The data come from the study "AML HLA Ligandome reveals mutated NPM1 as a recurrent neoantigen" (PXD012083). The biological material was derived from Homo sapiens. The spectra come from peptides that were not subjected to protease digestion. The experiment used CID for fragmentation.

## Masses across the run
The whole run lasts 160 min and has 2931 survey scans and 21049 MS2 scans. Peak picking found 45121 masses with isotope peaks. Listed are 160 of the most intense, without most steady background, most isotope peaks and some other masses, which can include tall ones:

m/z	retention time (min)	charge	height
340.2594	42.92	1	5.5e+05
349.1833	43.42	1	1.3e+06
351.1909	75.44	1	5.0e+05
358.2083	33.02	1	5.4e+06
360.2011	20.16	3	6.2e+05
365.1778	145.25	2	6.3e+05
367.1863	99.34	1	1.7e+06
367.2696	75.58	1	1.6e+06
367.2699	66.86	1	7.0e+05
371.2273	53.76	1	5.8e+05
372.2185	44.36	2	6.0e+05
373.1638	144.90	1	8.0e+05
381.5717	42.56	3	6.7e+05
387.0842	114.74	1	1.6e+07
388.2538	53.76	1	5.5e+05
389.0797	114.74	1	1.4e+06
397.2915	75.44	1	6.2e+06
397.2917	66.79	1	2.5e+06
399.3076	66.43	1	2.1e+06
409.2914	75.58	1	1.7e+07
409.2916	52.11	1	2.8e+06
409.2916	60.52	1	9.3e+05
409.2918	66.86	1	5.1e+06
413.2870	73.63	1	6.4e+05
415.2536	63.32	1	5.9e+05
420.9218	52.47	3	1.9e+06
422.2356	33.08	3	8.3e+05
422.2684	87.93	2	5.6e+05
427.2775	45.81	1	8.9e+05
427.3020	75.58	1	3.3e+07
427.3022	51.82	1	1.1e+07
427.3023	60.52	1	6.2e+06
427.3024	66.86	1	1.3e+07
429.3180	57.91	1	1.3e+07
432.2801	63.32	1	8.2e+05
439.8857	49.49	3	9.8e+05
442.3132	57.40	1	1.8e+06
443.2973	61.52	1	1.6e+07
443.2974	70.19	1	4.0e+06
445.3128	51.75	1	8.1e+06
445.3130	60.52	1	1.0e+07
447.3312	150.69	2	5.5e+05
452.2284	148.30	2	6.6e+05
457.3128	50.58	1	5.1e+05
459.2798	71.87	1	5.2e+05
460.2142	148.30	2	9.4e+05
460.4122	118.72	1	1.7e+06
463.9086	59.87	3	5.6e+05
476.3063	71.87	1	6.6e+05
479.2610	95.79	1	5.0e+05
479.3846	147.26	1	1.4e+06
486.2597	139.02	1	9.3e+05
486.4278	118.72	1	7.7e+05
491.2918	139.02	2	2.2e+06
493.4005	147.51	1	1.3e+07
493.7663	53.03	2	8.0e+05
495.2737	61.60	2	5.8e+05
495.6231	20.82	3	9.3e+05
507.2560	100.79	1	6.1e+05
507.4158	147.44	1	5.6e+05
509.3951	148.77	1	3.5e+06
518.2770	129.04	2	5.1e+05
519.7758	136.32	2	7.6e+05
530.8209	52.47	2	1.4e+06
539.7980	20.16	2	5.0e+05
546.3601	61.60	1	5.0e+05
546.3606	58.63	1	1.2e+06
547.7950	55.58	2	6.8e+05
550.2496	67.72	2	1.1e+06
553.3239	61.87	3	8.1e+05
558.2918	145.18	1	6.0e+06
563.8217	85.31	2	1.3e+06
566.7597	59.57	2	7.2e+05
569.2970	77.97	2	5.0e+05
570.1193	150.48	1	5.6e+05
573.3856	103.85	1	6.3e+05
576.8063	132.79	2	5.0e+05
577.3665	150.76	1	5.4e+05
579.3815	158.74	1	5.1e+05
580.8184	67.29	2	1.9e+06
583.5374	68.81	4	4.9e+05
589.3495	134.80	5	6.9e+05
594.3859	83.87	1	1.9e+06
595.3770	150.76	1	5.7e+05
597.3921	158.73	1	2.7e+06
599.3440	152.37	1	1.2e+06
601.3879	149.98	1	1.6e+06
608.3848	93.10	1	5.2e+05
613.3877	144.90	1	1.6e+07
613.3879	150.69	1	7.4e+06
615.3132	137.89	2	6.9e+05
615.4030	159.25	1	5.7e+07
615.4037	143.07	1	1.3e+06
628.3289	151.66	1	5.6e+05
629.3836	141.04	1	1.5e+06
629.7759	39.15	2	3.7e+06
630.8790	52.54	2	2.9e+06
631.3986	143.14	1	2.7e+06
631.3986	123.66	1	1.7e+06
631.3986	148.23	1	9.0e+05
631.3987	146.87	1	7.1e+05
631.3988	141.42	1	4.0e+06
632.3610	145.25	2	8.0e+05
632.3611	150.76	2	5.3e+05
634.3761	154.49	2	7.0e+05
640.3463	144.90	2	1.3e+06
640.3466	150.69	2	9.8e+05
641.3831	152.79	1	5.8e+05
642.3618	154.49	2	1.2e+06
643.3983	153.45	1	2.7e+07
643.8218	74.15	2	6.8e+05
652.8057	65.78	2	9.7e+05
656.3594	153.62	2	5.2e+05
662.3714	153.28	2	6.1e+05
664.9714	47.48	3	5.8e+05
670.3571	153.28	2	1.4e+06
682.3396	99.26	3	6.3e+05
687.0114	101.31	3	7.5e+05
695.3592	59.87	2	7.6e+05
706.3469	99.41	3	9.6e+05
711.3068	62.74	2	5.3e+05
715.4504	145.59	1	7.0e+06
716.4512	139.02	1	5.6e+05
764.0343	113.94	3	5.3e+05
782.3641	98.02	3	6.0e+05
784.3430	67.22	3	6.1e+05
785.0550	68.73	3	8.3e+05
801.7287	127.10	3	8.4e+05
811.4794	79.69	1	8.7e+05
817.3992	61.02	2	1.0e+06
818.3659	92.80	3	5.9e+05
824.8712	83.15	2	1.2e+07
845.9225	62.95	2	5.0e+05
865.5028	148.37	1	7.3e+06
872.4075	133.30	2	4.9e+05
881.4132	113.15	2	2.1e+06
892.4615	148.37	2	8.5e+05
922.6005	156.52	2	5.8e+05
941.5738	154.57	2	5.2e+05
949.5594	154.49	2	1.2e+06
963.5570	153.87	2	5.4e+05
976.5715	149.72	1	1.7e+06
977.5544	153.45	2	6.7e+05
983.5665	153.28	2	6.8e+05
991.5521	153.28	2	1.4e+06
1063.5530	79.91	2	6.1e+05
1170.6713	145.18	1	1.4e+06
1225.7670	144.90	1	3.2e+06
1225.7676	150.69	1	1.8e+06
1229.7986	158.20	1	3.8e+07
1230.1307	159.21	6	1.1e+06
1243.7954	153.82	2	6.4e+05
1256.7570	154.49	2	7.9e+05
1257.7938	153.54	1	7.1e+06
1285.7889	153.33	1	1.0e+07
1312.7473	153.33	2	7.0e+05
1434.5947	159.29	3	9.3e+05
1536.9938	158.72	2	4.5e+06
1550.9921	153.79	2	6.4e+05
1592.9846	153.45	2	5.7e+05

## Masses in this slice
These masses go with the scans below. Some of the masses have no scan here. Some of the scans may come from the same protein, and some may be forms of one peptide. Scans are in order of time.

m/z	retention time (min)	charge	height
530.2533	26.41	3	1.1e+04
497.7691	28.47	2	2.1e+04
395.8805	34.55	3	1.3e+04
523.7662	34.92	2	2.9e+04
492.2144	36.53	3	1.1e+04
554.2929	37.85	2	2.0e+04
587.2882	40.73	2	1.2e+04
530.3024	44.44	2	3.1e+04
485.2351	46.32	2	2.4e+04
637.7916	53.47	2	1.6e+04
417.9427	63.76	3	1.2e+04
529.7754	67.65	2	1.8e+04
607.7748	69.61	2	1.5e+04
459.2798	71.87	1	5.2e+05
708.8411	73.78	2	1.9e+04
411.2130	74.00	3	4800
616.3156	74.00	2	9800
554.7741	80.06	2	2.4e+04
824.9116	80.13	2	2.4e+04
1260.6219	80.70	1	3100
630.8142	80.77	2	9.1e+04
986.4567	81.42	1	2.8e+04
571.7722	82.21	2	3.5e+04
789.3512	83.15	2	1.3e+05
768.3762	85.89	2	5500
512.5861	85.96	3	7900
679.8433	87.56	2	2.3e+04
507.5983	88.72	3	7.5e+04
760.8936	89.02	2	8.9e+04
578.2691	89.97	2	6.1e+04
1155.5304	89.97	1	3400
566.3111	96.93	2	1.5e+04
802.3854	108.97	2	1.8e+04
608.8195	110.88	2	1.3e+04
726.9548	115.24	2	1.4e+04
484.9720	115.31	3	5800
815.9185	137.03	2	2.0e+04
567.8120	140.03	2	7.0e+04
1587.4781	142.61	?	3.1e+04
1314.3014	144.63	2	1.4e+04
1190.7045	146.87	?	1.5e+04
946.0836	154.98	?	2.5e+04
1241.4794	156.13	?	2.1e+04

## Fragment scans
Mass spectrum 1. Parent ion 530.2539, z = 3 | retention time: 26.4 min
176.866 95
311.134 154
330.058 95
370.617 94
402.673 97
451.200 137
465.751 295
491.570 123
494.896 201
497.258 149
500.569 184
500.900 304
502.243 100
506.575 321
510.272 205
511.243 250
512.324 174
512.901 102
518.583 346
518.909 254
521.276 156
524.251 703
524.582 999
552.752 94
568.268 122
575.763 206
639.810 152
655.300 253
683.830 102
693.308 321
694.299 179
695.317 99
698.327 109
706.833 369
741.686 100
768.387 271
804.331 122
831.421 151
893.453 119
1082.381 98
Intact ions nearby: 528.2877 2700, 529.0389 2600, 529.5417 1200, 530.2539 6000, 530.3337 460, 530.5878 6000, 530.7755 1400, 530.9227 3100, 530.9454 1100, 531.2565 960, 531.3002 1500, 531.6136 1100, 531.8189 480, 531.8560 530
Candidates, best first:
#1 [Gln->pyro-Glu]-QAQKESLQNQHHSA, 99%
From: Amyloid beta A4 precursor protein-binding family B member 1-interacting protein (APBB1IP, Q7Z5R6)
Peak assignments: 524.582 prec-NH3³⁺; 524.251 prec-H2O³⁺; 706.833 b(12)²⁺; 693.308 y(6); 768.387 b(7); 655.300 b(6); 511.243 y(9)²⁺; 575.763 y(10)²⁺; 311.134 b(3); 639.810 y(11)²⁺; 451.200 y(4); 804.331 y(7)-NH3; 568.268 b(5); 698.327 b(12)-NH3²⁺; 502.243 y(9)-H2O²⁺; 695.317 y(12)-NH3²⁺; 402.673 y(7)-NH3²⁺

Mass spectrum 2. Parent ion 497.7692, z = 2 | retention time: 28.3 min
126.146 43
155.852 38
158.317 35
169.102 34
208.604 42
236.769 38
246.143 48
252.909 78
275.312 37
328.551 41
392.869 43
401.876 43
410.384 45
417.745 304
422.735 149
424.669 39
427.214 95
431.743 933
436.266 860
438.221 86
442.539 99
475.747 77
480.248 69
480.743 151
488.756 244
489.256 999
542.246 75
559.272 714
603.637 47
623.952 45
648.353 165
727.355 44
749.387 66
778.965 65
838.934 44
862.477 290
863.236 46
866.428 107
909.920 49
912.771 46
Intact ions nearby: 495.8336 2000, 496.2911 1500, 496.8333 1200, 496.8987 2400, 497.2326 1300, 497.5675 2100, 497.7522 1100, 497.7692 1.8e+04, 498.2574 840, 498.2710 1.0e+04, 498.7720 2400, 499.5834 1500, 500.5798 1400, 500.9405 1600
Candidates, best first:
#1 KLGHPDTLN, 95%
From: Protein S100-A9 (S100A9, P06702)
Peak assignments: 489.256 prec-NH3²⁺; 431.743 b(8)²⁺; 436.266 b(4); 559.272 y(5); 862.477 b(8); 488.756 prec-H2O²⁺; 648.353 b(6); 422.735 b(8)-H2O²⁺; 866.428 y(8); 542.246 y(5)-NH3; 749.387 b(7); 246.143 y(2)

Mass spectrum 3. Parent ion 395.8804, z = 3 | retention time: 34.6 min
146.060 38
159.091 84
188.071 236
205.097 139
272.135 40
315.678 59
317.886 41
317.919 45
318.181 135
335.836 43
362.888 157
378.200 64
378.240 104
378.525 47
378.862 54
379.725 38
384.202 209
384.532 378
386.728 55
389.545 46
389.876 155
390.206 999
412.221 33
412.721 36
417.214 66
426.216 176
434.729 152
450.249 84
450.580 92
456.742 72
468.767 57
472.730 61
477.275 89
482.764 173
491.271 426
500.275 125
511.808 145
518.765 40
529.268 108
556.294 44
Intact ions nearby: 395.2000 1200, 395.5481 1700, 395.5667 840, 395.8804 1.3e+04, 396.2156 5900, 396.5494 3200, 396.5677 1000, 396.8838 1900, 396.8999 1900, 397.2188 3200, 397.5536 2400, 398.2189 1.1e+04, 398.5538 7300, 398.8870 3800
Candidates, best first:
#1 KIHNHTHIW, 99%
From: Pre-mRNA-splicing factor SLU7 (SLU7, O95391)
Peak assignments: 390.206 prec-NH3³⁺; 491.271 b(8)²⁺; 426.216 b(7)-NH3²⁺; 482.764 b(8)-NH3²⁺; 389.876 prec-H2O³⁺; 434.729 b(7)²⁺; 205.097 y(1); 318.181 y(2); 529.268 y(8)²⁺; 159.091 Imm-W; 472.730 y(7)²⁺; 315.678 b(5)²⁺; 556.294 y(4)

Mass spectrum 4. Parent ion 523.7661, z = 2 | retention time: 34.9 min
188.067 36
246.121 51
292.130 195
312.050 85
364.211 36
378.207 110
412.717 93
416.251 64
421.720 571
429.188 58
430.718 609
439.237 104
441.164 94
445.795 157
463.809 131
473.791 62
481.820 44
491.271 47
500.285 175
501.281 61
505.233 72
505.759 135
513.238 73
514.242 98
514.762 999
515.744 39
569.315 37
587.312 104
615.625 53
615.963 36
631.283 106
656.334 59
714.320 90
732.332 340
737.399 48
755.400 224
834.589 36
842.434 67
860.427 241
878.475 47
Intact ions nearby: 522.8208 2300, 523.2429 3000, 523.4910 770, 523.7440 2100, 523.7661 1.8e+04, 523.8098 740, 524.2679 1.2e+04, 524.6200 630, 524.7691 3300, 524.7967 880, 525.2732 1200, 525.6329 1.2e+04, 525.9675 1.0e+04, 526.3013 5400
Candidates, best first:
#1 SVKTTTHSW, 99%
From: Forkhead box protein O1 (FOXO1, Q12778)
Peak assignments: 514.762 prec-H2O²⁺; 430.718 y(7)²⁺; 421.720 b(8)²⁺; 732.332 y(6); 860.427 y(7); 755.400 b(7); 292.130 y(2); 378.207 b(7)²⁺; 631.283 y(5); 412.717 b(8)-H2O²⁺; 714.320 y(6)-H2O; 842.434 b(8); 416.251 b(4); 429.188 y(3); 737.399 b(7)-H2O

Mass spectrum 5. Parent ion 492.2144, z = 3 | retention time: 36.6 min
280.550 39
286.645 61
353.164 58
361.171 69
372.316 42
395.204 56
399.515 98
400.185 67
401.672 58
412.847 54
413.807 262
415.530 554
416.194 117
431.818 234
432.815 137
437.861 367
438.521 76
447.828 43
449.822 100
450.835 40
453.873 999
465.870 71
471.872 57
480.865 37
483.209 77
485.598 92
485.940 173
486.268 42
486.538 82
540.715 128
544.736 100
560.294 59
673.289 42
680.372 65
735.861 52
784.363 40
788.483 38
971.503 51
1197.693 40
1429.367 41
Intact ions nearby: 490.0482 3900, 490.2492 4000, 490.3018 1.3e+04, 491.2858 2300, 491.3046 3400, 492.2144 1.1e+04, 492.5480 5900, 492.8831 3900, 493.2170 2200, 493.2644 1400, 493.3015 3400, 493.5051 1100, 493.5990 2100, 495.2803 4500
Candidates, best first:
#1 DDRGSRDYDRGY, 90%
From: Eukaryotic translation initiation factor 4B (EIF4B, P23588)
Peak assignments: 415.530 y(10)³⁺; 540.715 b(9)²⁺; 544.736 y(9)²⁺; 486.538 prec-NH3³⁺; 483.209 b(8)²⁺; 401.672 b(7)²⁺; 395.204 y(3); 673.289 y(5)

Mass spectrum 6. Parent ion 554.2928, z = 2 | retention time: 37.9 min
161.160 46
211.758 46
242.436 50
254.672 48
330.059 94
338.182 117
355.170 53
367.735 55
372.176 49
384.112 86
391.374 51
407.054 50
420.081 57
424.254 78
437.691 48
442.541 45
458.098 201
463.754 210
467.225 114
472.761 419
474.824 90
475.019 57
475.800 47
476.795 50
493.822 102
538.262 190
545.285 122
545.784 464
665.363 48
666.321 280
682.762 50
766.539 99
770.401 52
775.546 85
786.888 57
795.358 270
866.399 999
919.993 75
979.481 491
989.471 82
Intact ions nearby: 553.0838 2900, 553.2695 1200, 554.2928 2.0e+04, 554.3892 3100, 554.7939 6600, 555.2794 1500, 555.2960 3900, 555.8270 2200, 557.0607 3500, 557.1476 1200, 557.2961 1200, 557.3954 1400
Candidates, best first:
#1 KLAEQAERY, 99%
From: 14-3-3 protein beta/alpha (YWHAB, P31946) (or a close relative)
Peak assignments: 866.399 y(7); 979.481 y(8); 545.784 prec-NH3²⁺; 666.321 y(5); 795.358 y(6); 463.754 b(8)²⁺; 538.262 y(4); 545.285 prec-H2O²⁺; 338.182 y(2); 467.225 y(3); 424.254 b(4)-H2O; 770.401 b(7)

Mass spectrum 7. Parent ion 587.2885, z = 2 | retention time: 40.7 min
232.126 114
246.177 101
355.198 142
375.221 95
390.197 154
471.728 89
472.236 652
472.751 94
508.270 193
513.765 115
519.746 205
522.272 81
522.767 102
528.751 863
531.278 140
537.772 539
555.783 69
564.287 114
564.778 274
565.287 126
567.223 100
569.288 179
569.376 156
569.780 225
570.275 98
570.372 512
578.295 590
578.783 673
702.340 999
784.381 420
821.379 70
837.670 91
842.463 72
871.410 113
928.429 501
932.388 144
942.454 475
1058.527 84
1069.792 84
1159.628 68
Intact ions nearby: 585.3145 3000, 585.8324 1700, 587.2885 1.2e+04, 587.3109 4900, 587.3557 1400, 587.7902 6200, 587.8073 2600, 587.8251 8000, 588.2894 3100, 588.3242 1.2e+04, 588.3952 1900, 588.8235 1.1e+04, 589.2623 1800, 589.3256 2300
Candidates, best first:
#1 LKDDPSQSANV, 99%
From: Immunoglobulin G-binding protein A (spa, P38507, Staphylococcus aureus), a common contaminant
Peak assignments: 702.340 y(7); 528.751 b(10)²⁺; 578.783 prec-NH3²⁺; 472.236 b(4); 942.454 b(9); 784.381 b(7); 519.746 b(10)-H2O²⁺; 569.288 b(5); 390.197 y(4); 932.388 y(9); 232.126 y(2); 871.410 b(8); 471.728 b(9)²⁺

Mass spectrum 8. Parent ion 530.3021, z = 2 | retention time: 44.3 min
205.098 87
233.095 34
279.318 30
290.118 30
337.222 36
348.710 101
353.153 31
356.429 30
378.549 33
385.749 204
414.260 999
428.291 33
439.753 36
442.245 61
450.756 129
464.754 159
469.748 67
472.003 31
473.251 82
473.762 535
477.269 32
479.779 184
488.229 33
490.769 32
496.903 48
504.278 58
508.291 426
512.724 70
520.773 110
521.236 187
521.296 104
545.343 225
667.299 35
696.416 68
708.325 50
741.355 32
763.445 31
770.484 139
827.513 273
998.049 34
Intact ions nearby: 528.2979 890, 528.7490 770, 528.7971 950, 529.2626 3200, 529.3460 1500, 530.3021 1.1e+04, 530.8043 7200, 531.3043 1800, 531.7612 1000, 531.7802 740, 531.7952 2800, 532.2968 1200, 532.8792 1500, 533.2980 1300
Candidates, best first:
#1 TMGPKGRTVI, 99%
From: 60 kDa heat shock protein, mitochondrial (HSPD1, P10809)
Peak assignments: 414.260 y(8)²⁺; 827.513 y(8); 545.343 y(5); 385.749 y(7)²⁺; 479.779 y(9)²⁺; 464.754 b(9)²⁺; 770.484 y(7); 521.296 prec-H2O²⁺; 205.098 a(2); 337.222 y(6)²⁺; 233.095 b(2); 290.118 b(3)

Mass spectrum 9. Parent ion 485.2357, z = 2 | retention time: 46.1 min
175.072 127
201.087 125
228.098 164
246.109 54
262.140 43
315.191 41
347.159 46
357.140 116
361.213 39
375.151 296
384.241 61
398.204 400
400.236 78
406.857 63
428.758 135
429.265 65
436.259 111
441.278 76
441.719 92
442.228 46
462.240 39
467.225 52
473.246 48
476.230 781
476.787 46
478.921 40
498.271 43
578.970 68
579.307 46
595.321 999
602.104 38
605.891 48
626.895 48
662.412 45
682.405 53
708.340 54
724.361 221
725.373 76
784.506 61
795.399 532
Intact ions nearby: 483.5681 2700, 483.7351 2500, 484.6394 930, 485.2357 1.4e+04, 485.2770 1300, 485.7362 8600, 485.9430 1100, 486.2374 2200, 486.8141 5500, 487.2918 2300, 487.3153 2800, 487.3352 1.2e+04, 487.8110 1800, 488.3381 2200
Candidates, best first:
#1 SSAEPHVSGV, 99%
From: Transcription intermediary factor 1-beta (TRIM28, Q13263)
Peak assignments: 595.321 y(6); 476.230 prec-H2O²⁺; 795.399 y(8); 398.204 y(8)²⁺; 375.151 b(4); 724.361 y(7); 228.098 b(3)-H2O; 175.072 b(2); 201.087 int. AE; 357.140 b(4)-H2O; 441.719 y(9)²⁺; 246.109 b(3); 347.159 a(4); 262.140 y(3); 498.271 y(5)

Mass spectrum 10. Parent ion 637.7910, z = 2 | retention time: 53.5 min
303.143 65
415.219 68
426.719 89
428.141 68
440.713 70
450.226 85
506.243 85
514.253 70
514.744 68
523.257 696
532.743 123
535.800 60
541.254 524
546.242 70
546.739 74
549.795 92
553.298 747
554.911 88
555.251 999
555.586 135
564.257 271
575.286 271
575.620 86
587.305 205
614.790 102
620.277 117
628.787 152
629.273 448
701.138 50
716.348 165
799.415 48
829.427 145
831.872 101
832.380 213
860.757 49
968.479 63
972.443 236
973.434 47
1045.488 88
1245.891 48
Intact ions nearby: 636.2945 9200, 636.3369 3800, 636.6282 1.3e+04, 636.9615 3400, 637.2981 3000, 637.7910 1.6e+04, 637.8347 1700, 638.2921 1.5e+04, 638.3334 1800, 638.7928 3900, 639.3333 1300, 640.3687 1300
Candidates, best first:
#1 NDSEIERQHF, 99%
From: Oxysterol-binding protein-related protein 8 (OSBPL8, Q9BZF1)
Peak assignments: 555.251 b(9)²⁺; 523.257 y(8)²⁺; 629.273 prec-NH3²⁺; 972.443 b(8); 587.305 y(4); 716.348 y(5); 628.787 prec-H2O²⁺; 829.427 y(6); 546.739 b(9)-NH3²⁺; 514.253 y(8)-H2O²⁺; 546.242 b(9)-H2O²⁺; 428.141 b(4)-H2O; 415.219 y(6)²⁺; 514.744 y(8)-NH3²⁺; 303.143 y(2)

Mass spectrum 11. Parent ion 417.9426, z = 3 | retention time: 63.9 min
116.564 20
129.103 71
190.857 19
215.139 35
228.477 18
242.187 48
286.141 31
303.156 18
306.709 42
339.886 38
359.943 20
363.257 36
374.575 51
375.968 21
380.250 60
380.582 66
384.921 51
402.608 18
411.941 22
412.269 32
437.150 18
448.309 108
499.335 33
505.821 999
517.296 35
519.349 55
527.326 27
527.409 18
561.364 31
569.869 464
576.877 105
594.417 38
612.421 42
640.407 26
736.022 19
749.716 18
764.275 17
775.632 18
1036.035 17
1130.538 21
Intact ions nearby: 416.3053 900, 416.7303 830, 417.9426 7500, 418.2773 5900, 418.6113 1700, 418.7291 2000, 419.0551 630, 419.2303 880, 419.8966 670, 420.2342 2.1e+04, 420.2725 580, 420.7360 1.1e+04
Candidates, best first:
#1 IKDGLIIRKPV, 99%
From: Large ribosomal subunit protein eL19 (RPL19, P84098)
Peak assignments: 505.821 y(9)²⁺; 569.869 y(10)²⁺; 448.309 y(8)²⁺; 380.582 y(10)³⁺ iso1; 380.250 y(10)³⁺; 519.349 b(9)²⁺; 242.187 b(2); 612.421 y(5); 306.709 y(5)²⁺; 363.257 y(6)²⁺; 215.139 y(2); 499.335 y(4); 412.269 prec-NH3³⁺; 561.364 y(10)-NH3²⁺; 286.141 int. DGL; 527.326 b(5); 640.407 b(6); 411.941 prec-H2O³⁺

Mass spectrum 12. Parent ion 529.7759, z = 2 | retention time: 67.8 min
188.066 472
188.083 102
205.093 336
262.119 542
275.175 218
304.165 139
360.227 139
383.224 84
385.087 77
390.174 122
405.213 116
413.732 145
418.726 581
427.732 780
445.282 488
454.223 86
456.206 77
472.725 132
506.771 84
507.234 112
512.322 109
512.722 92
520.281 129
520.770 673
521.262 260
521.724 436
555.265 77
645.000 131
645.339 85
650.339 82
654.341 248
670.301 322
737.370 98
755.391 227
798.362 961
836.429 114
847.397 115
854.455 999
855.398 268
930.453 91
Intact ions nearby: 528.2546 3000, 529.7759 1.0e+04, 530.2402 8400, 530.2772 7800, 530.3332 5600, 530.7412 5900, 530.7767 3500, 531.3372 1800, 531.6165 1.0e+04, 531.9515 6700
Candidates, best first:
#1 KMGHTVTVW, 99%
From: Cytokine-like nuclear factor N-PAC (GLYR1, Q49A26)
Peak assignments: 854.455 b(8); 427.732 b(8)²⁺; 520.770 prec-H2O²⁺; 418.726 b(8)-H2O²⁺; 205.093 y(1); 521.262 prec-NH3²⁺; 654.341 b(6); 755.391 b(7); 304.165 y(2); 405.213 y(3); 737.370 b(7)-H2O; 930.453 y(8); 454.223 b(4); 555.265 b(5)
Another precursor seems to contribute: DPDKDVQGW [z=2] - 262.119 y(2); 456.206 b(4); 670.301 b(6); 798.362 b(7); 847.397 y(7)

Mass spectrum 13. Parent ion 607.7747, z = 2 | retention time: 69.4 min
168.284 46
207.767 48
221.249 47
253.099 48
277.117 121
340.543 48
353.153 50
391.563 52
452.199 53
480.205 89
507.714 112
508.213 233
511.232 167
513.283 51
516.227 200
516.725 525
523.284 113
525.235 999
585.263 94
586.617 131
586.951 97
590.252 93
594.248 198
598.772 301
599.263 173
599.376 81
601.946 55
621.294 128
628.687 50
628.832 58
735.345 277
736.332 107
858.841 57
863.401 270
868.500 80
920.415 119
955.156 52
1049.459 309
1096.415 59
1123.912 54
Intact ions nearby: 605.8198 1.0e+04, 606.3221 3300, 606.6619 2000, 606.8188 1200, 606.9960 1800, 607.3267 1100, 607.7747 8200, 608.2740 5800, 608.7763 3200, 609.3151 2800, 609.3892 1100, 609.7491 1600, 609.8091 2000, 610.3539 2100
Candidates, best first:
#1 GHPDTLNQGEF, 99%
From: Protein S100-A9 (S100A9, P06702)
Peak assignments: 525.235 b(10)²⁺; 516.725 b(10)-NH3²⁺; 1049.459 b(10); 598.772 prec-H2O²⁺; 735.345 b(7); 863.401 b(8); 508.213 b(5); 516.227 b(10)-H2O²⁺; 594.248 y(5); 599.263 prec-NH3²⁺; 621.294 b(6); 277.117 y(2)-H2O; 920.415 b(9); 480.205 y(4); 452.199 b(9)-NH3²⁺

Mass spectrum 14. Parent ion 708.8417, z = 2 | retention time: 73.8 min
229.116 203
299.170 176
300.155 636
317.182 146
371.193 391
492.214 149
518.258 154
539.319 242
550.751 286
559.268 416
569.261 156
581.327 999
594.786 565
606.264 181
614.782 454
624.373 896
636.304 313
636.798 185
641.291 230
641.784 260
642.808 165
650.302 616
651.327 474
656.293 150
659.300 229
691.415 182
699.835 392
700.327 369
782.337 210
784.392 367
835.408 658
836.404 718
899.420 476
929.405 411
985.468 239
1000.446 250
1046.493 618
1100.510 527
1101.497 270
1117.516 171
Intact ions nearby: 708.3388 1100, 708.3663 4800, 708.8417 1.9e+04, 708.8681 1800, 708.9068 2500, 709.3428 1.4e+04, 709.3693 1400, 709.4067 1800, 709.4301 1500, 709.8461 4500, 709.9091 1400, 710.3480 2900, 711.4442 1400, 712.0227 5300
Candidates, best first:
#1 DLAAFDKSHDQAV, 99%
From: Leukotriene A-4 hydrolase (LTA4H, P09960)
Peak assignments: 300.155 b(3); 1046.493 y(9); 650.302 b(12)²⁺; 594.786 y(11)²⁺; 1100.510 b(10); 899.420 y(8); 651.327 y(12)²⁺; 614.782 b(11)²⁺; 559.268 y(10)²⁺; 699.835 prec-H2O²⁺; 371.193 b(4); 700.327 prec-NH3²⁺; 784.392 y(7); 550.751 b(10)²⁺; 641.784 b(12)-NH3²⁺; 985.468 b(9); 641.291 b(12)-H2O²⁺; 229.116 b(2); 606.264 b(11)-NH3²⁺; 299.170 y(3)-H2O; 1117.516 y(10); 642.808 y(12)-NH3²⁺; 569.261 y(5); 518.258 b(5); 656.293 y(6); 317.182 y(3)

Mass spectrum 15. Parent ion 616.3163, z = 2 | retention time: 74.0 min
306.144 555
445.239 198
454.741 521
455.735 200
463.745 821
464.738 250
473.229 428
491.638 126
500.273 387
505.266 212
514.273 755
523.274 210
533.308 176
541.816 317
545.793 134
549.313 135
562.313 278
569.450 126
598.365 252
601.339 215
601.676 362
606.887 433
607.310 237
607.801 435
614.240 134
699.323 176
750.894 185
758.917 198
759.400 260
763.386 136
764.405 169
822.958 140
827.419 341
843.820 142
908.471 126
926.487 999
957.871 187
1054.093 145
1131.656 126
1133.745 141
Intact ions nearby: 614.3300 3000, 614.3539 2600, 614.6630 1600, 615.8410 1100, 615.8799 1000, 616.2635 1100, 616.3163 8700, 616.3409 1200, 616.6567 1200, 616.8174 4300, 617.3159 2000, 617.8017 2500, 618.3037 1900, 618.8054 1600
Candidates, best first:
#1 NARMPEKVTW, 99%
From: Large ribosomal subunit protein eL19 (RPL19, P84098)
Peak assignments: 926.487 b(8); 463.745 b(8)²⁺; 514.273 b(9)²⁺; 306.144 y(2); 454.741 b(8)-H2O²⁺; 607.801 prec-NH3²⁺; 473.229 b(4); 827.419 b(7); 759.400 y(6); 607.310 prec-H2O²⁺; 505.266 b(9)-H2O²⁺; 533.308 y(4); 699.323 b(6); 908.471 b(8)-H2O

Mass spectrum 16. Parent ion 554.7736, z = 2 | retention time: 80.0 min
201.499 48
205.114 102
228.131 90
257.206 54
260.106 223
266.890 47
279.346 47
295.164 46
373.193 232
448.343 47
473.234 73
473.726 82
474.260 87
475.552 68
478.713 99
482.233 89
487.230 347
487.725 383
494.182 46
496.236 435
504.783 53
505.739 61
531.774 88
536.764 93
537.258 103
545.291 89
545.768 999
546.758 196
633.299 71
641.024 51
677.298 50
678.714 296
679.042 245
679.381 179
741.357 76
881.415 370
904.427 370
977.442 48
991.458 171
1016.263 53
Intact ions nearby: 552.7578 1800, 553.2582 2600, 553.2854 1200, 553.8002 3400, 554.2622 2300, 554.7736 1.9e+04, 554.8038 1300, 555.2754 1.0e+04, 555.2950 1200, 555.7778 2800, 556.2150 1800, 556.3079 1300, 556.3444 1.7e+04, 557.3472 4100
Candidates, best first:
#1 INTFHQYSV, 99%
From: Protein S100-A9 (S100A9, P06702)
Peak assignments: 545.768 prec-H2O²⁺; 496.236 y(4); 487.725 b(8)-NH3²⁺; 904.427 b(7); 881.415 y(7); 487.230 b(8)-H2O²⁺; 991.458 b(8); 205.114 y(2); 228.131 b(2); 741.357 b(6); 633.299 y(5); 977.442 y(8)-H2O

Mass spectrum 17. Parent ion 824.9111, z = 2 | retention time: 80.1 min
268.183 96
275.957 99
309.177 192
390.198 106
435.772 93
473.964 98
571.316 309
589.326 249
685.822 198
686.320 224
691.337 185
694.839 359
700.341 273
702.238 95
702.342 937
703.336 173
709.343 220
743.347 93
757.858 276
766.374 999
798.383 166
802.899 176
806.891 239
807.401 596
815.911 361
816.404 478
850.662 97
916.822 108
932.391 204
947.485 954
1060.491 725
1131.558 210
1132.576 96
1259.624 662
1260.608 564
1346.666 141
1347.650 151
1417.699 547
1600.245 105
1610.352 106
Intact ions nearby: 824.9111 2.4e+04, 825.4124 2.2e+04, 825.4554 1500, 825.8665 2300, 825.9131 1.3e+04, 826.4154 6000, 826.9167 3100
Relative to scan 7, the neutral mass is about 475.25 Da heavier. The peaks in common include that scan's y(4), y(7) and y(9). Moved by the same mass, divided by the ion's charge: that scan's b(4) to 947.485 (b(8) here), b(7) to 1259.624 (b(11) here), b(8) to 1346.666 (b(12) here), b(9) to 1417.699 (b(13) here), b(9)²⁺ to 709.343 (b(13)²⁺ here).
Candidates, best first:
#1 FIQSLKDDPSQSANV, 99%
From: Immunoglobulin G-binding protein A (spa, P38507, Staphylococcus aureus), a common contaminant
Peak assignments: 766.374 b(14)²⁺; 947.485 b(8); 702.342 y(7); 1060.491 y(10); 1259.624 b(11); 1260.608 y(12); 1417.699 b(13); 816.404 prec-NH3²⁺; 815.911 prec-H2O²⁺; 694.839 y(13)²⁺; 571.316 b(5)-H2O; 757.858 b(14)-NH3²⁺; 700.341 b(13)-H2O²⁺; 589.326 b(5); 686.320 y(13)-NH3²⁺; 709.343 b(13)²⁺; 1131.558 b(10); 932.391 y(9); 685.822 y(13)-H2O²⁺; 1346.666 b(12); 390.198 y(4)

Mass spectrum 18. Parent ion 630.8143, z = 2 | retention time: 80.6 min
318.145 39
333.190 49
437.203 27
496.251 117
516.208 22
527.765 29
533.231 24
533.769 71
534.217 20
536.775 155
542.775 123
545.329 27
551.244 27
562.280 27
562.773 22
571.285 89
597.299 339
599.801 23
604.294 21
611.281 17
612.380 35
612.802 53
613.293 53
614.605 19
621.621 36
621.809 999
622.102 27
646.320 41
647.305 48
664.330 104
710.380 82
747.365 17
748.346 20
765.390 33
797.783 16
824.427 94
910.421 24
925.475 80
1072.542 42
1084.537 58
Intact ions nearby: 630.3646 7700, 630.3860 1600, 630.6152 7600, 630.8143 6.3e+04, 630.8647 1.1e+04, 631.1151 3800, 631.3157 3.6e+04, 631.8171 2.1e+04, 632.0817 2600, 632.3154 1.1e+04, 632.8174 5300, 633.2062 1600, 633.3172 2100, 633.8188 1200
Candidates, best first:
#1 STFTNITYRGT, 99%
From: Integrin beta-3 (ITGB3, P05106)
Peak assignments: 621.809 prec-H2O²⁺; 597.299 y(5); 536.775 y(9)²⁺; 542.775 b(9)²⁺; 496.251 y(4); 664.330 b(6); 824.427 y(7); 571.285 b(10)²⁺; 710.380 y(6); 925.475 y(8); 533.769 b(9)-H2O²⁺; 1084.537 b(9); 333.190 y(3); 647.305 b(6)-NH3; 1072.542 y(9); 646.320 b(6)-H2O; 318.145 b(3)-H2O; 527.765 y(9)-H2O²⁺; 562.280 b(10)-H2O²⁺; 551.244 b(5); 437.203 b(4); 533.231 b(5)-H2O; 562.773 b(10)-NH3²⁺; 534.217 b(5)-NH3; 748.346 b(7)-NH3; 747.365 b(7)-H2O

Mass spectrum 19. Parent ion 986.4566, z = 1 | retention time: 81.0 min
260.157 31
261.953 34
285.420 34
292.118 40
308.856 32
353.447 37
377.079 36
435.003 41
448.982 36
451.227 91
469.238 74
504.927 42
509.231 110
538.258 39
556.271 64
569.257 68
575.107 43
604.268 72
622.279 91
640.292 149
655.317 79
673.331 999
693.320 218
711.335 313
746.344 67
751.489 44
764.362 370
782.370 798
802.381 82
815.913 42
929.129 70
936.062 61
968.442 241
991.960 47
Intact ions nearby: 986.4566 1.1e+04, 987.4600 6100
Candidates, best first:
#1 SPEPGTAAAW, 98%
From: Serine/threonine-protein kinase RIO3 (RIOK3, O14730)
Peak assignments: 673.331 y(7); 782.370 b(9); 764.362 b(9)-H2O; 711.335 b(8); 968.442 prec-H2O; 693.320 b(8)-H2O; 640.292 b(7); 622.279 b(7)-H2O; 802.381 y(8); 655.317 y(7)-H2O; 469.238 int. PGTAAA; 569.257 b(6)

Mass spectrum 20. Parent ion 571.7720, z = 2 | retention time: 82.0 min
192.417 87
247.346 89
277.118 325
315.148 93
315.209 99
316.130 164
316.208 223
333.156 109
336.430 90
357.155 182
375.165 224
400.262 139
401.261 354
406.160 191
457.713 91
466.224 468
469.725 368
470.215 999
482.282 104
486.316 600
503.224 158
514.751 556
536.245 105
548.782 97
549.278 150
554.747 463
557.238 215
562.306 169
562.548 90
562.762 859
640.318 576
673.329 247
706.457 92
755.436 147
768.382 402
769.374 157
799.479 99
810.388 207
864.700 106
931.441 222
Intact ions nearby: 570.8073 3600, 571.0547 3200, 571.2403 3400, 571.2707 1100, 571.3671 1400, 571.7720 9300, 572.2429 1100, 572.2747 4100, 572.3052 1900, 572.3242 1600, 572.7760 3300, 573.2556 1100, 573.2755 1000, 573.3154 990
Candidates, best first:
#1 NPYQAVHQW, 99%
From: Tetraspanin-32 (TSPAN32, Q96QS1)
Peak assignments: 470.215 y(3); 562.762 prec-H2O²⁺; 640.318 y(5); 514.751 y(8)²⁺; 466.224 y(7)²⁺; 768.382 y(6); 469.725 b(8)²⁺; 673.329 b(6); 375.165 b(3); 931.441 y(7); 557.238 b(5)-NH3; 810.388 b(7); 357.155 b(3)-H2O; 316.130 y(2)-NH3; 503.224 b(4); 333.156 y(2); 315.148 y(2)-H2O; 457.713 y(7)-NH3²⁺

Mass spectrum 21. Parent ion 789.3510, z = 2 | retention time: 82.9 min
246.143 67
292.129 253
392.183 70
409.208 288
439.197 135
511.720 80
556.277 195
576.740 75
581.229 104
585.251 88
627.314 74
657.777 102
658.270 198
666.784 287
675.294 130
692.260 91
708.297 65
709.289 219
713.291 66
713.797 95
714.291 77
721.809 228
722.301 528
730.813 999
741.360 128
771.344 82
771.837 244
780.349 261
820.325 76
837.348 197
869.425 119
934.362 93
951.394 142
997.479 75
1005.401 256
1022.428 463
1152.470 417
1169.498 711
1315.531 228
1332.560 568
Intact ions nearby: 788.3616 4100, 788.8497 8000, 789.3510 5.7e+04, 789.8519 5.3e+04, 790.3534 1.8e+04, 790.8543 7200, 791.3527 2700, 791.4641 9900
Candidates, best first:
#1 QHDEAQQNAFYQV, 99%
From: Immunoglobulin G-binding protein A (spa, P38507, Staphylococcus aureus), a common contaminant
Peak assignments: 730.813 b(12)²⁺; 1169.498 b(10); 1332.560 b(11); 722.301 b(12)-NH3²⁺; 1022.428 b(9); 1152.470 b(10)-NH3; 409.208 y(3); 666.784 b(11)²⁺; 780.349 prec-H2O²⁺; 1005.401 b(9)-NH3; 292.129 int. YQ; 721.809 b(12)-H2O²⁺; 1315.531 b(11)-NH3; 709.289 b(6); 658.270 b(11)-NH3²⁺; 837.348 b(7); 556.277 y(4); 951.394 b(8); 439.197 int. FYQ; 741.360 y(6); 581.229 b(5); 657.777 b(11)-H2O²⁺; 934.362 b(8)-NH3; 692.260 b(6)-NH3; 585.251 b(10)²⁺; 511.720 b(9)²⁺; 820.325 b(7)-NH3; 576.740 b(10)-NH3²⁺; 997.479 y(8); 627.314 y(5); 392.183 y(3)-NH3; 246.143 y(2)

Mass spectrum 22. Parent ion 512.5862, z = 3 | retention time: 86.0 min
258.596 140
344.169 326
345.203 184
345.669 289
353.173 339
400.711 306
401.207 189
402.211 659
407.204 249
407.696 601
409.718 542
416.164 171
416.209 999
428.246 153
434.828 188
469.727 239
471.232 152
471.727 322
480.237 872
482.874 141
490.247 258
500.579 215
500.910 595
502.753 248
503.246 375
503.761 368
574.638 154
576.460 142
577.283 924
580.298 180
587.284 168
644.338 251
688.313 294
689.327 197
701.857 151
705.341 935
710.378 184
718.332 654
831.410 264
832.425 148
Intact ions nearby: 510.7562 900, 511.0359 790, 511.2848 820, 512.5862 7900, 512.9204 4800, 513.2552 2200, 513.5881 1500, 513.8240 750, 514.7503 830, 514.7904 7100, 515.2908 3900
Candidates, best first:
#1 DQRNGFIQSLKDD, 99%
From: Immunoglobulin G-binding protein A (spa, P38507, Staphylococcus aureus), a common contaminant
Peak assignments: 416.209 b(7)²⁺; 705.341 y(6); 577.283 y(5); 480.237 b(8)²⁺; 718.332 b(6); 407.696 b(7)-NH3²⁺; 409.718 y(7)²⁺; 503.246 y(9)-NH3²⁺; 353.173 y(6)²⁺; 344.169 y(6)-H2O²⁺; 471.727 b(8)-NH3²⁺; 400.711 y(7)-H2O²⁺; 688.313 y(6)-NH3; 831.410 b(7); 490.247 y(4); 644.338 b(11)²⁺; 407.204 b(7)-H2O²⁺; 502.753 y(9)-H2O²⁺; 401.207 y(7)-NH3²⁺; 580.298 b(10)²⁺; 471.232 b(8)-H2O²⁺; 701.857 b(12)²⁺

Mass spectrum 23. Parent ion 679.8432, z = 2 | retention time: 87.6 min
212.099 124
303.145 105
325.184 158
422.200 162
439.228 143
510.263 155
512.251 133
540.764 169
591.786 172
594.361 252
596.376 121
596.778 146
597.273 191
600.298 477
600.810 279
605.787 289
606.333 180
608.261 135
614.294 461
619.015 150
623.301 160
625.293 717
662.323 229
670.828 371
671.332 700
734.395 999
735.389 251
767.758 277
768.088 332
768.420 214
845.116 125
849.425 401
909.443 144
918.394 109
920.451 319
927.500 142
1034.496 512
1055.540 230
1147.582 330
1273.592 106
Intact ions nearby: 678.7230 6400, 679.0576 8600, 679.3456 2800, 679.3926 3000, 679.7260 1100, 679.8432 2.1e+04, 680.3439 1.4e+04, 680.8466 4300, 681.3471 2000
Candidates, best first:
#1 PNLNADQRNGFI, 99%
From: Immunoglobulin G-binding protein A (spa, P38507, Staphylococcus aureus), a common contaminant
Peak assignments: 734.395 y(6); 625.293 b(6); 671.332 prec-NH3²⁺; 1034.496 y(9); 614.294 b(11)²⁺; 849.425 y(7); 670.828 prec-H2O²⁺; 1147.582 y(10); 920.451 y(8); 605.787 b(11)-NH3²⁺; 606.333 y(5); 540.764 b(10)²⁺; 422.200 b(4)-NH3; 325.184 b(3); 510.263 b(5); 909.443 b(8); 439.228 b(4); 608.261 b(6)-NH3; 512.251 b(9)²⁺; 212.099 b(2)

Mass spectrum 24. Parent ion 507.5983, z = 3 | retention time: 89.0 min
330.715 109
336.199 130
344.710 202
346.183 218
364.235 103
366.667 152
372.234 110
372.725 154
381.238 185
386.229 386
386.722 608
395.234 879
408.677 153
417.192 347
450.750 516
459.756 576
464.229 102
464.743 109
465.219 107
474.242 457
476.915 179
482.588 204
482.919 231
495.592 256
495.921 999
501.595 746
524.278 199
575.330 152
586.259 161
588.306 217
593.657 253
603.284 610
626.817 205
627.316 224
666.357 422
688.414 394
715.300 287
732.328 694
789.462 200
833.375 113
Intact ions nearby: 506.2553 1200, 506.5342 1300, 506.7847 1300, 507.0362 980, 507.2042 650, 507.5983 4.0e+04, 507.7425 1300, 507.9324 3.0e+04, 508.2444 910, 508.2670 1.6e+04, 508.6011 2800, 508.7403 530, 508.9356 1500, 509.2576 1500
Candidates, best first:
#1 LHLPNLTEEQRNG, 99%
From: Immunoglobulin G-binding protein A (spa, P38507, Staphylococcus aureus), a common contaminant
Peak assignments: 395.234 b(7)²⁺; 501.595 prec-H2O³⁺; 732.328 y(6); 603.284 y(5); 386.722 b(7)-NH3²⁺; 459.756 b(8)²⁺; 450.750 b(8)-H2O²⁺; 474.242 y(4); 666.357 b(11)²⁺; 688.414 b(6); 386.229 b(7)-H2O²⁺; 417.192 y(7)²⁺; 715.300 y(6)-NH3; 627.316 y(11)-NH3²⁺; 346.183 y(3); 588.306 b(10)²⁺; 626.817 y(11)-H2O²⁺; 344.710 b(6)²⁺; 789.462 b(7); 524.278 b(9)²⁺; 586.259 y(5)-NH3; 408.677 y(7)-NH3²⁺; 366.667 y(6)²⁺; 575.330 b(5); 336.199 b(6)-NH3²⁺; 833.375 y(7); 465.219 y(8)-NH3²⁺; 364.235 b(3)

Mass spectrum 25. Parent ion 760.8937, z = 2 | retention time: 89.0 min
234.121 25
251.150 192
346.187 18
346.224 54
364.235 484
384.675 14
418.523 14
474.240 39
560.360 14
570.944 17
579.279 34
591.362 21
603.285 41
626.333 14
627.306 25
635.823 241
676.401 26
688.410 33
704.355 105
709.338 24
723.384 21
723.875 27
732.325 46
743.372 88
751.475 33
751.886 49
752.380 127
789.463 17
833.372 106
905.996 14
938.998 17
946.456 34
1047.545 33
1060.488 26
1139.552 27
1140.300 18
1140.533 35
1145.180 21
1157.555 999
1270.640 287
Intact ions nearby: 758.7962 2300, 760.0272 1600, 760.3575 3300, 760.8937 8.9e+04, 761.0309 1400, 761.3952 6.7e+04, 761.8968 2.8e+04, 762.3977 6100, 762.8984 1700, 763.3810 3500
The same neutral mass as scan 24, in a different charge state and at about the same time. The peaks in common include scan 24's b(3), b(6), b(7), y(3), y(4), y(5), y(6) and y(7).
Candidates, best first:
#1 LHLPNLTEEQRNG, 99%
From: Immunoglobulin G-binding protein A (spa, P38507, Staphylococcus aureus), a common contaminant
Peak assignments: 1157.555 y(10); 364.235 b(3); 1270.640 y(11); 635.823 y(11)²⁺; 251.150 b(2); 752.380 prec-NH3²⁺; 833.372 y(7); 704.355 y(12)²⁺; 346.224 b(3)-H2O; 751.886 prec-H2O²⁺; 732.325 y(6); 603.285 y(5); 474.240 y(4); 1140.533 y(10)-NH3; 946.456 y(8); 579.279 y(10)²⁺; 688.410 b(6); 1047.545 b(9); 1139.552 y(10)-H2O; 1060.488 y(9); 627.306 y(11)-NH3²⁺; 723.384 b(12)²⁺; 346.187 y(3); 789.463 b(7)

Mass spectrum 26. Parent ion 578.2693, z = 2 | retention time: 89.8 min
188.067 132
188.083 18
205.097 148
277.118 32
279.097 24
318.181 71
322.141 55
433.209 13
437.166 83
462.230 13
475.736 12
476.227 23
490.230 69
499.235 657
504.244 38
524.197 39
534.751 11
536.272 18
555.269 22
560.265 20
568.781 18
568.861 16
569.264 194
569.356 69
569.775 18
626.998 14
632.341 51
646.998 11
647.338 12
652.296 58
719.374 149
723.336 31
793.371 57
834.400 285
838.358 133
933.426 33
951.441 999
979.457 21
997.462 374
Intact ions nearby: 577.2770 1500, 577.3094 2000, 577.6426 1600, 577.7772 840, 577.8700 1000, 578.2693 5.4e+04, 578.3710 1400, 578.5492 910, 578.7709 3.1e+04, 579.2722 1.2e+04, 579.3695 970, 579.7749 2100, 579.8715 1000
Candidates, best first:
#1 SAYDSKADIW, 99%
From: Serine/threonine-protein kinase 24 (STK24, Q9Y6E0) (or a close relative)
Peak assignments: 951.441 b(9); 499.235 y(8)²⁺; 997.462 y(8); 834.400 y(7); 569.264 prec-H2O²⁺; 719.374 y(6); 205.097 y(1); 838.358 b(8); 437.166 b(4); 318.181 y(2); 490.230 y(8)-H2O²⁺; 652.296 b(6); 322.141 b(3); 632.341 y(5); 524.197 b(5); 504.244 y(4); 933.426 b(9)-H2O; 723.336 b(7); 279.097 int. YD; 476.227 b(9)²⁺; 979.457 y(8)-H2O; 433.209 y(3); 534.751 y(9)²⁺

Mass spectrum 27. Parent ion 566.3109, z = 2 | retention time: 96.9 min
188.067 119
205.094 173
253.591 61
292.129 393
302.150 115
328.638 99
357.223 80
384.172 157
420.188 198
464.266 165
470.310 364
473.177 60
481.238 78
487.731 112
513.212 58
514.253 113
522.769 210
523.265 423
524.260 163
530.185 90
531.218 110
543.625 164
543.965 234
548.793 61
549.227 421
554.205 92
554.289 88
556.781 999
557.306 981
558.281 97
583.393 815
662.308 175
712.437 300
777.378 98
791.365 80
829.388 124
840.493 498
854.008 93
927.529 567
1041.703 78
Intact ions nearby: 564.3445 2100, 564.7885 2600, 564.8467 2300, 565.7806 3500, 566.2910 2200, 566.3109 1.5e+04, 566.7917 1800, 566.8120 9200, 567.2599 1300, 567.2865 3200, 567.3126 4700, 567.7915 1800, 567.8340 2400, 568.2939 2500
Candidates, best first:
#1 RTVIIEQSW, 99%
From: 60 kDa heat shock protein, mitochondrial (HSPD1, P10809)
Peak assignments: 557.306 prec-H2O²⁺; 583.393 b(5); 927.529 b(8); 840.493 b(7); 549.227 y(4); 292.129 y(2); 470.310 b(4); 712.437 b(6); 420.188 y(3); 662.308 y(5); 205.094 y(1); 464.266 b(8)²⁺; 531.218 y(4)-H2O; 357.223 b(3)

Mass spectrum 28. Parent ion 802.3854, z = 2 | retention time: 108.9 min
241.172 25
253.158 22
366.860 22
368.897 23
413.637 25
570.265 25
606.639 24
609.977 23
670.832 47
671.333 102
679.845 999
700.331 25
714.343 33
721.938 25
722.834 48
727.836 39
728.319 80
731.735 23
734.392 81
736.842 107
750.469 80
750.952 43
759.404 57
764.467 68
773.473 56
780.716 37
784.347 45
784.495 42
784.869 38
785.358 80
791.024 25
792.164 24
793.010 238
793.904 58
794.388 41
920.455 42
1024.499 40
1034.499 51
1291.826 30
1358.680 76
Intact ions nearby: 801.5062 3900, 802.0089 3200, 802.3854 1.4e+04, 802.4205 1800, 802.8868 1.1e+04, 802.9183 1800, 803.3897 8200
Relative to scan 23, the neutral mass is about 245.08 Da heavier. Recurring here: that scan's y(6), y(8) and y(9). Moved by the same mass, divided by the ion's charge: that scan's b(3) to 570.265 (b(5) here), b(11)²⁺ to 736.842 (b(13)²⁺ here).
Candidates, best first:
#1 NMPNLNADQRNGFI, 90%
From: Immunoglobulin G-binding protein A (spa, P38507, Staphylococcus aureus), a common contaminant
Peak assignments: 679.845 y(12)²⁺; 736.842 b(13)²⁺; 671.333 y(12)-NH3²⁺; 734.392 y(6); 728.319 b(13)-NH3²⁺; 1358.680 y(12); 1034.499 y(9); 670.832 y(12)-H2O²⁺; 920.455 y(8); 727.836 b(13)-H2O²⁺; 570.265 b(5)

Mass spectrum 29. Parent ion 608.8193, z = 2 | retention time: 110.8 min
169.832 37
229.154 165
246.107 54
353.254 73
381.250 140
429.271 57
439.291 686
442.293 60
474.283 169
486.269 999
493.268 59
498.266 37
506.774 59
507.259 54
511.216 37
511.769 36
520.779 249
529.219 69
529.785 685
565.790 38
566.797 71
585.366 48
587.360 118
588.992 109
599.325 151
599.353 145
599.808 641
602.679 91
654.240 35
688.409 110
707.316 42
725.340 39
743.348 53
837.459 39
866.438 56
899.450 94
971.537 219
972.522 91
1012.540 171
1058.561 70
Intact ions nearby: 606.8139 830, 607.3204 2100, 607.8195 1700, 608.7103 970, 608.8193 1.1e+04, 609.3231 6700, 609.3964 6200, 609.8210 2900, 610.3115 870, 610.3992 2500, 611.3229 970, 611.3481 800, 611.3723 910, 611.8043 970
Candidates, best first:
#1 SASPDATIRIW, 99%
From: Pre-mRNA-processing factor 19 (PRPF19, Q9UMS4)
Peak assignments: 486.269 y(8)²⁺; 529.785 y(9)²⁺; 599.808 prec-H2O²⁺; 520.779 y(9)-H2O²⁺; 971.537 y(8); 1012.540 b(10); 474.283 y(3); 587.360 y(4); 688.409 y(5); 899.450 b(9); 1058.561 y(9); 529.219 b(6); 506.774 b(10)²⁺; 246.107 b(3); 743.348 b(8); 725.340 b(8)-H2O; 498.266 b(10)-NH3²⁺; 511.216 b(6)-H2O

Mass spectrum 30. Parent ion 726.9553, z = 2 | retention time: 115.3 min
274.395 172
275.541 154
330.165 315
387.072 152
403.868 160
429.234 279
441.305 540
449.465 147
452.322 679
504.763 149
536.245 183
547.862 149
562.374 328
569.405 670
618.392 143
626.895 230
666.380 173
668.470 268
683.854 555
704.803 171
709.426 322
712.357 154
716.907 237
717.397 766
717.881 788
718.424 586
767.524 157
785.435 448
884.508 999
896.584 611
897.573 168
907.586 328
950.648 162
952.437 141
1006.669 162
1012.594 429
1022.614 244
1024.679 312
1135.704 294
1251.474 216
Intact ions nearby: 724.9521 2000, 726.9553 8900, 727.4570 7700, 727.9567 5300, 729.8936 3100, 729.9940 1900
Candidates, best first:
#1 SIEVKEVVKPLLV, 99%
From: Methyl-CpG-binding protein 2 (MECP2, P51608)
Peak assignments: 884.508 b(8); 452.322 int. KPLL; 569.405 y(5); 896.584 y(8); 441.305 y(4); 785.435 b(7); 1012.594 b(9); 562.374 y(10)²⁺; 330.165 b(3); 1024.679 y(9); 429.234 b(4); 668.470 y(6); 626.895 y(11)²⁺; 1006.669 y(9)-H2O; 767.524 y(7); 618.392 y(11)-NH3²⁺

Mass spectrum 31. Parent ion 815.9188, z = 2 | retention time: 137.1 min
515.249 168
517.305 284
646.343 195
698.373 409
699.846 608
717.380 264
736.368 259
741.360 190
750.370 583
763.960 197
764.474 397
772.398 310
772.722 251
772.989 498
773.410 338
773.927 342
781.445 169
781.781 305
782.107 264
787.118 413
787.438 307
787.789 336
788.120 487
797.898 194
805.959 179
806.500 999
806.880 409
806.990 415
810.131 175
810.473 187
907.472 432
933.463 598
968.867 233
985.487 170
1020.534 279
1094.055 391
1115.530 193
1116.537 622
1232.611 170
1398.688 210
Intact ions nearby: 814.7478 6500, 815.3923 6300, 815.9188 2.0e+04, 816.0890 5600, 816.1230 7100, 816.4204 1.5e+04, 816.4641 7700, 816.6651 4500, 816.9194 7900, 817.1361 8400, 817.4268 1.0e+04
Candidates, best first:
#1 ADLVADISEAEQRTI, 99%
From: Amyloid beta A4 precursor protein-binding family B member 1-interacting protein (APBB1IP, Q7Z5R6)
Peak assignments: 699.846 b(13)²⁺; 933.463 y(8); 750.370 b(14)²⁺; 698.373 b(7); 517.305 y(4); 717.380 y(6); 1398.688 b(13); 741.360 b(14)-H2O²⁺; 985.487 b(10); 1232.611 y(11)

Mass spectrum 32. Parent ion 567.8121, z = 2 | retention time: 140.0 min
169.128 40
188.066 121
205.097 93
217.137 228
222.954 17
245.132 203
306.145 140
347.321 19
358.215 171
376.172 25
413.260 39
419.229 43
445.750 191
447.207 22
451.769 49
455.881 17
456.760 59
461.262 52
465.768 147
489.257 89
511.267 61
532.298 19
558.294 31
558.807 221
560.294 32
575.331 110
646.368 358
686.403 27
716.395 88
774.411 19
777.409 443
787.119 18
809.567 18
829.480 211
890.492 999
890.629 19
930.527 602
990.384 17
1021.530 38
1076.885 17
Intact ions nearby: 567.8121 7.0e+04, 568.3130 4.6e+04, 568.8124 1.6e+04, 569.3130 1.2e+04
Candidates, best first:
#1 IMLMARLTW, 99%
From: Protein S100-A9 (S100A9, P06702)
Peak assignments: 890.492 y(7); 930.527 b(8); 777.409 y(6); 646.368 y(5); 217.137 a(2); 558.807 prec-H2O²⁺; 829.480 b(7); 245.132 b(2); 445.750 y(7)²⁺; 358.215 b(3); 465.768 b(8)²⁺; 306.145 y(2); 575.331 y(4); 205.097 y(1); 489.257 b(4); 716.395 b(6); 511.267 y(8)²⁺; 456.760 b(8)-H2O²⁺; 461.262 a(4); 419.229 y(3); 1021.530 y(8); 560.294 b(5); 376.172 int. MLM; 447.207 int. MLMA; 532.298 a(5)

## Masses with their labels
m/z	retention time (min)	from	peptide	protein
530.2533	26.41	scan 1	[Gln->pyro-Glu]-QAQKESLQNQHHSA	APBB1IP
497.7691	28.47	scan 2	KLGHPDTLN	S100A9
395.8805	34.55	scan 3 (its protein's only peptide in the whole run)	KIHNHTHIW	SLU7 (rests on one peptide)
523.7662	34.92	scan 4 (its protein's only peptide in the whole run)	SVKTTTHSW	FOXO1 (rests on one peptide)
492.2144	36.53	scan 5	DDRGSRDYDRGY	EIF4B
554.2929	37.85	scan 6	KLAEQAERY	YWHAB (or a close relative)
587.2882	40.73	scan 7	LKDDPSQSANV	spa of Staphylococcus aureus, a contaminant
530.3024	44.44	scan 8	TMGPKGRTVI	HSPD1
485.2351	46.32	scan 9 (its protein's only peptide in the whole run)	SSAEPHVSGV	TRIM28 (rests on one peptide)
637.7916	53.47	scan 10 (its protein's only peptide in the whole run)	NDSEIERQHF	OSBPL8 (rests on one peptide)
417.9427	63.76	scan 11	IKDGLIIRKPV	RPL19
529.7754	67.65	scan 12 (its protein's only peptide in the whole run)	KMGHTVTVW	GLYR1 (rests on one peptide)
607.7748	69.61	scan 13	GHPDTLNQGEF	S100A9
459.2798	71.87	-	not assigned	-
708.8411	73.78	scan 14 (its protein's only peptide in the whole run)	DLAAFDKSHDQAV	LTA4H (rests on one peptide)
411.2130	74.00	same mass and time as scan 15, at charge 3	NARMPEKVTW	RPL19
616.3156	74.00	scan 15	NARMPEKVTW	RPL19
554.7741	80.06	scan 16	INTFHQYSV	S100A9
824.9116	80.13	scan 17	FIQSLKDDPSQSANV	spa of Staphylococcus aureus, a contaminant
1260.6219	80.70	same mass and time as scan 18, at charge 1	STFTNITYRGT	ITGB3
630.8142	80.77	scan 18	STFTNITYRGT	ITGB3
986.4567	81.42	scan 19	SPEPGTAAAW	RIOK3
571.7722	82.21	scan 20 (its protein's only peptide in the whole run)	NPYQAVHQW	TSPAN32 (rests on one peptide)
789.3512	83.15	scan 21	QHDEAQQNAFYQV	spa of Staphylococcus aureus, a contaminant
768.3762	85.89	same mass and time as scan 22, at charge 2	DQRNGFIQSLKDD	spa of Staphylococcus aureus, a contaminant
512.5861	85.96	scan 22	DQRNGFIQSLKDD	spa of Staphylococcus aureus, a contaminant
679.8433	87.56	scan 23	PNLNADQRNGFI	spa of Staphylococcus aureus, a contaminant
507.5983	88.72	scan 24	LHLPNLTEEQRNG	spa of Staphylococcus aureus, a contaminant
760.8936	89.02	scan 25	LHLPNLTEEQRNG	spa of Staphylococcus aureus, a contaminant
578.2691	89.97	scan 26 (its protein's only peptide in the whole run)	SAYDSKADIW	STK24 (or a close relative) (rests on one peptide)
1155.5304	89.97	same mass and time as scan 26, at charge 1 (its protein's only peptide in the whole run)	SAYDSKADIW	STK24 (or a close relative) (rests on one peptide)
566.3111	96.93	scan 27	RTVIIEQSW	HSPD1
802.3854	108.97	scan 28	NMPNLNADQRNGFI	spa of Staphylococcus aureus, a contaminant
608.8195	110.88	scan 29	SASPDATIRIW	PRPF19
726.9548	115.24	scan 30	SIEVKEVVKPLLV	MECP2
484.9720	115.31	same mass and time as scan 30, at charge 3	SIEVKEVVKPLLV	MECP2
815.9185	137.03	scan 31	ADLVADISEAEQRTI	APBB1IP
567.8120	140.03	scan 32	IMLMARLTW	S100A9
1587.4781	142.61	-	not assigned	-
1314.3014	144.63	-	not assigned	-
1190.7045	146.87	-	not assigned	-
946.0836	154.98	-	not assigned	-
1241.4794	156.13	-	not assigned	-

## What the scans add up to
- Scans 1 and 31: 2 peptides of Amyloid beta A4 precursor protein-binding family B member 1-interacting protein (APBB1IP, Q7Z5R6). These scans cover residues 69-97 of its 666 residues.
- Scans 2, 13, 16 and 32: 4 peptides of Protein S100-A9 (S100A9, P06702). These scans cover residues 16-37 and 80-88 of its 114 residues.
- Scans 7, 17, 21, 22, 23, 24, 25 and 28: 7 peptides of Immunoglobulin G-binding protein A (spa, P38507, Staphylococcus aureus), a common contaminant. These scans cover residues 38-50, 52-78 and 286-298 of its 508 residues.
- Scans 8 and 27: 2 peptides of 60 kDa heat shock protein, mitochondrial (HSPD1, P10809). These scans cover residues 54-68 of its 573 residues.
- Scans 11 and 15: 2 peptides of Large ribosomal subunit protein eL19 (RPL19, P84098). These scans cover residues 45-55 and 86-95 of its 196 residues.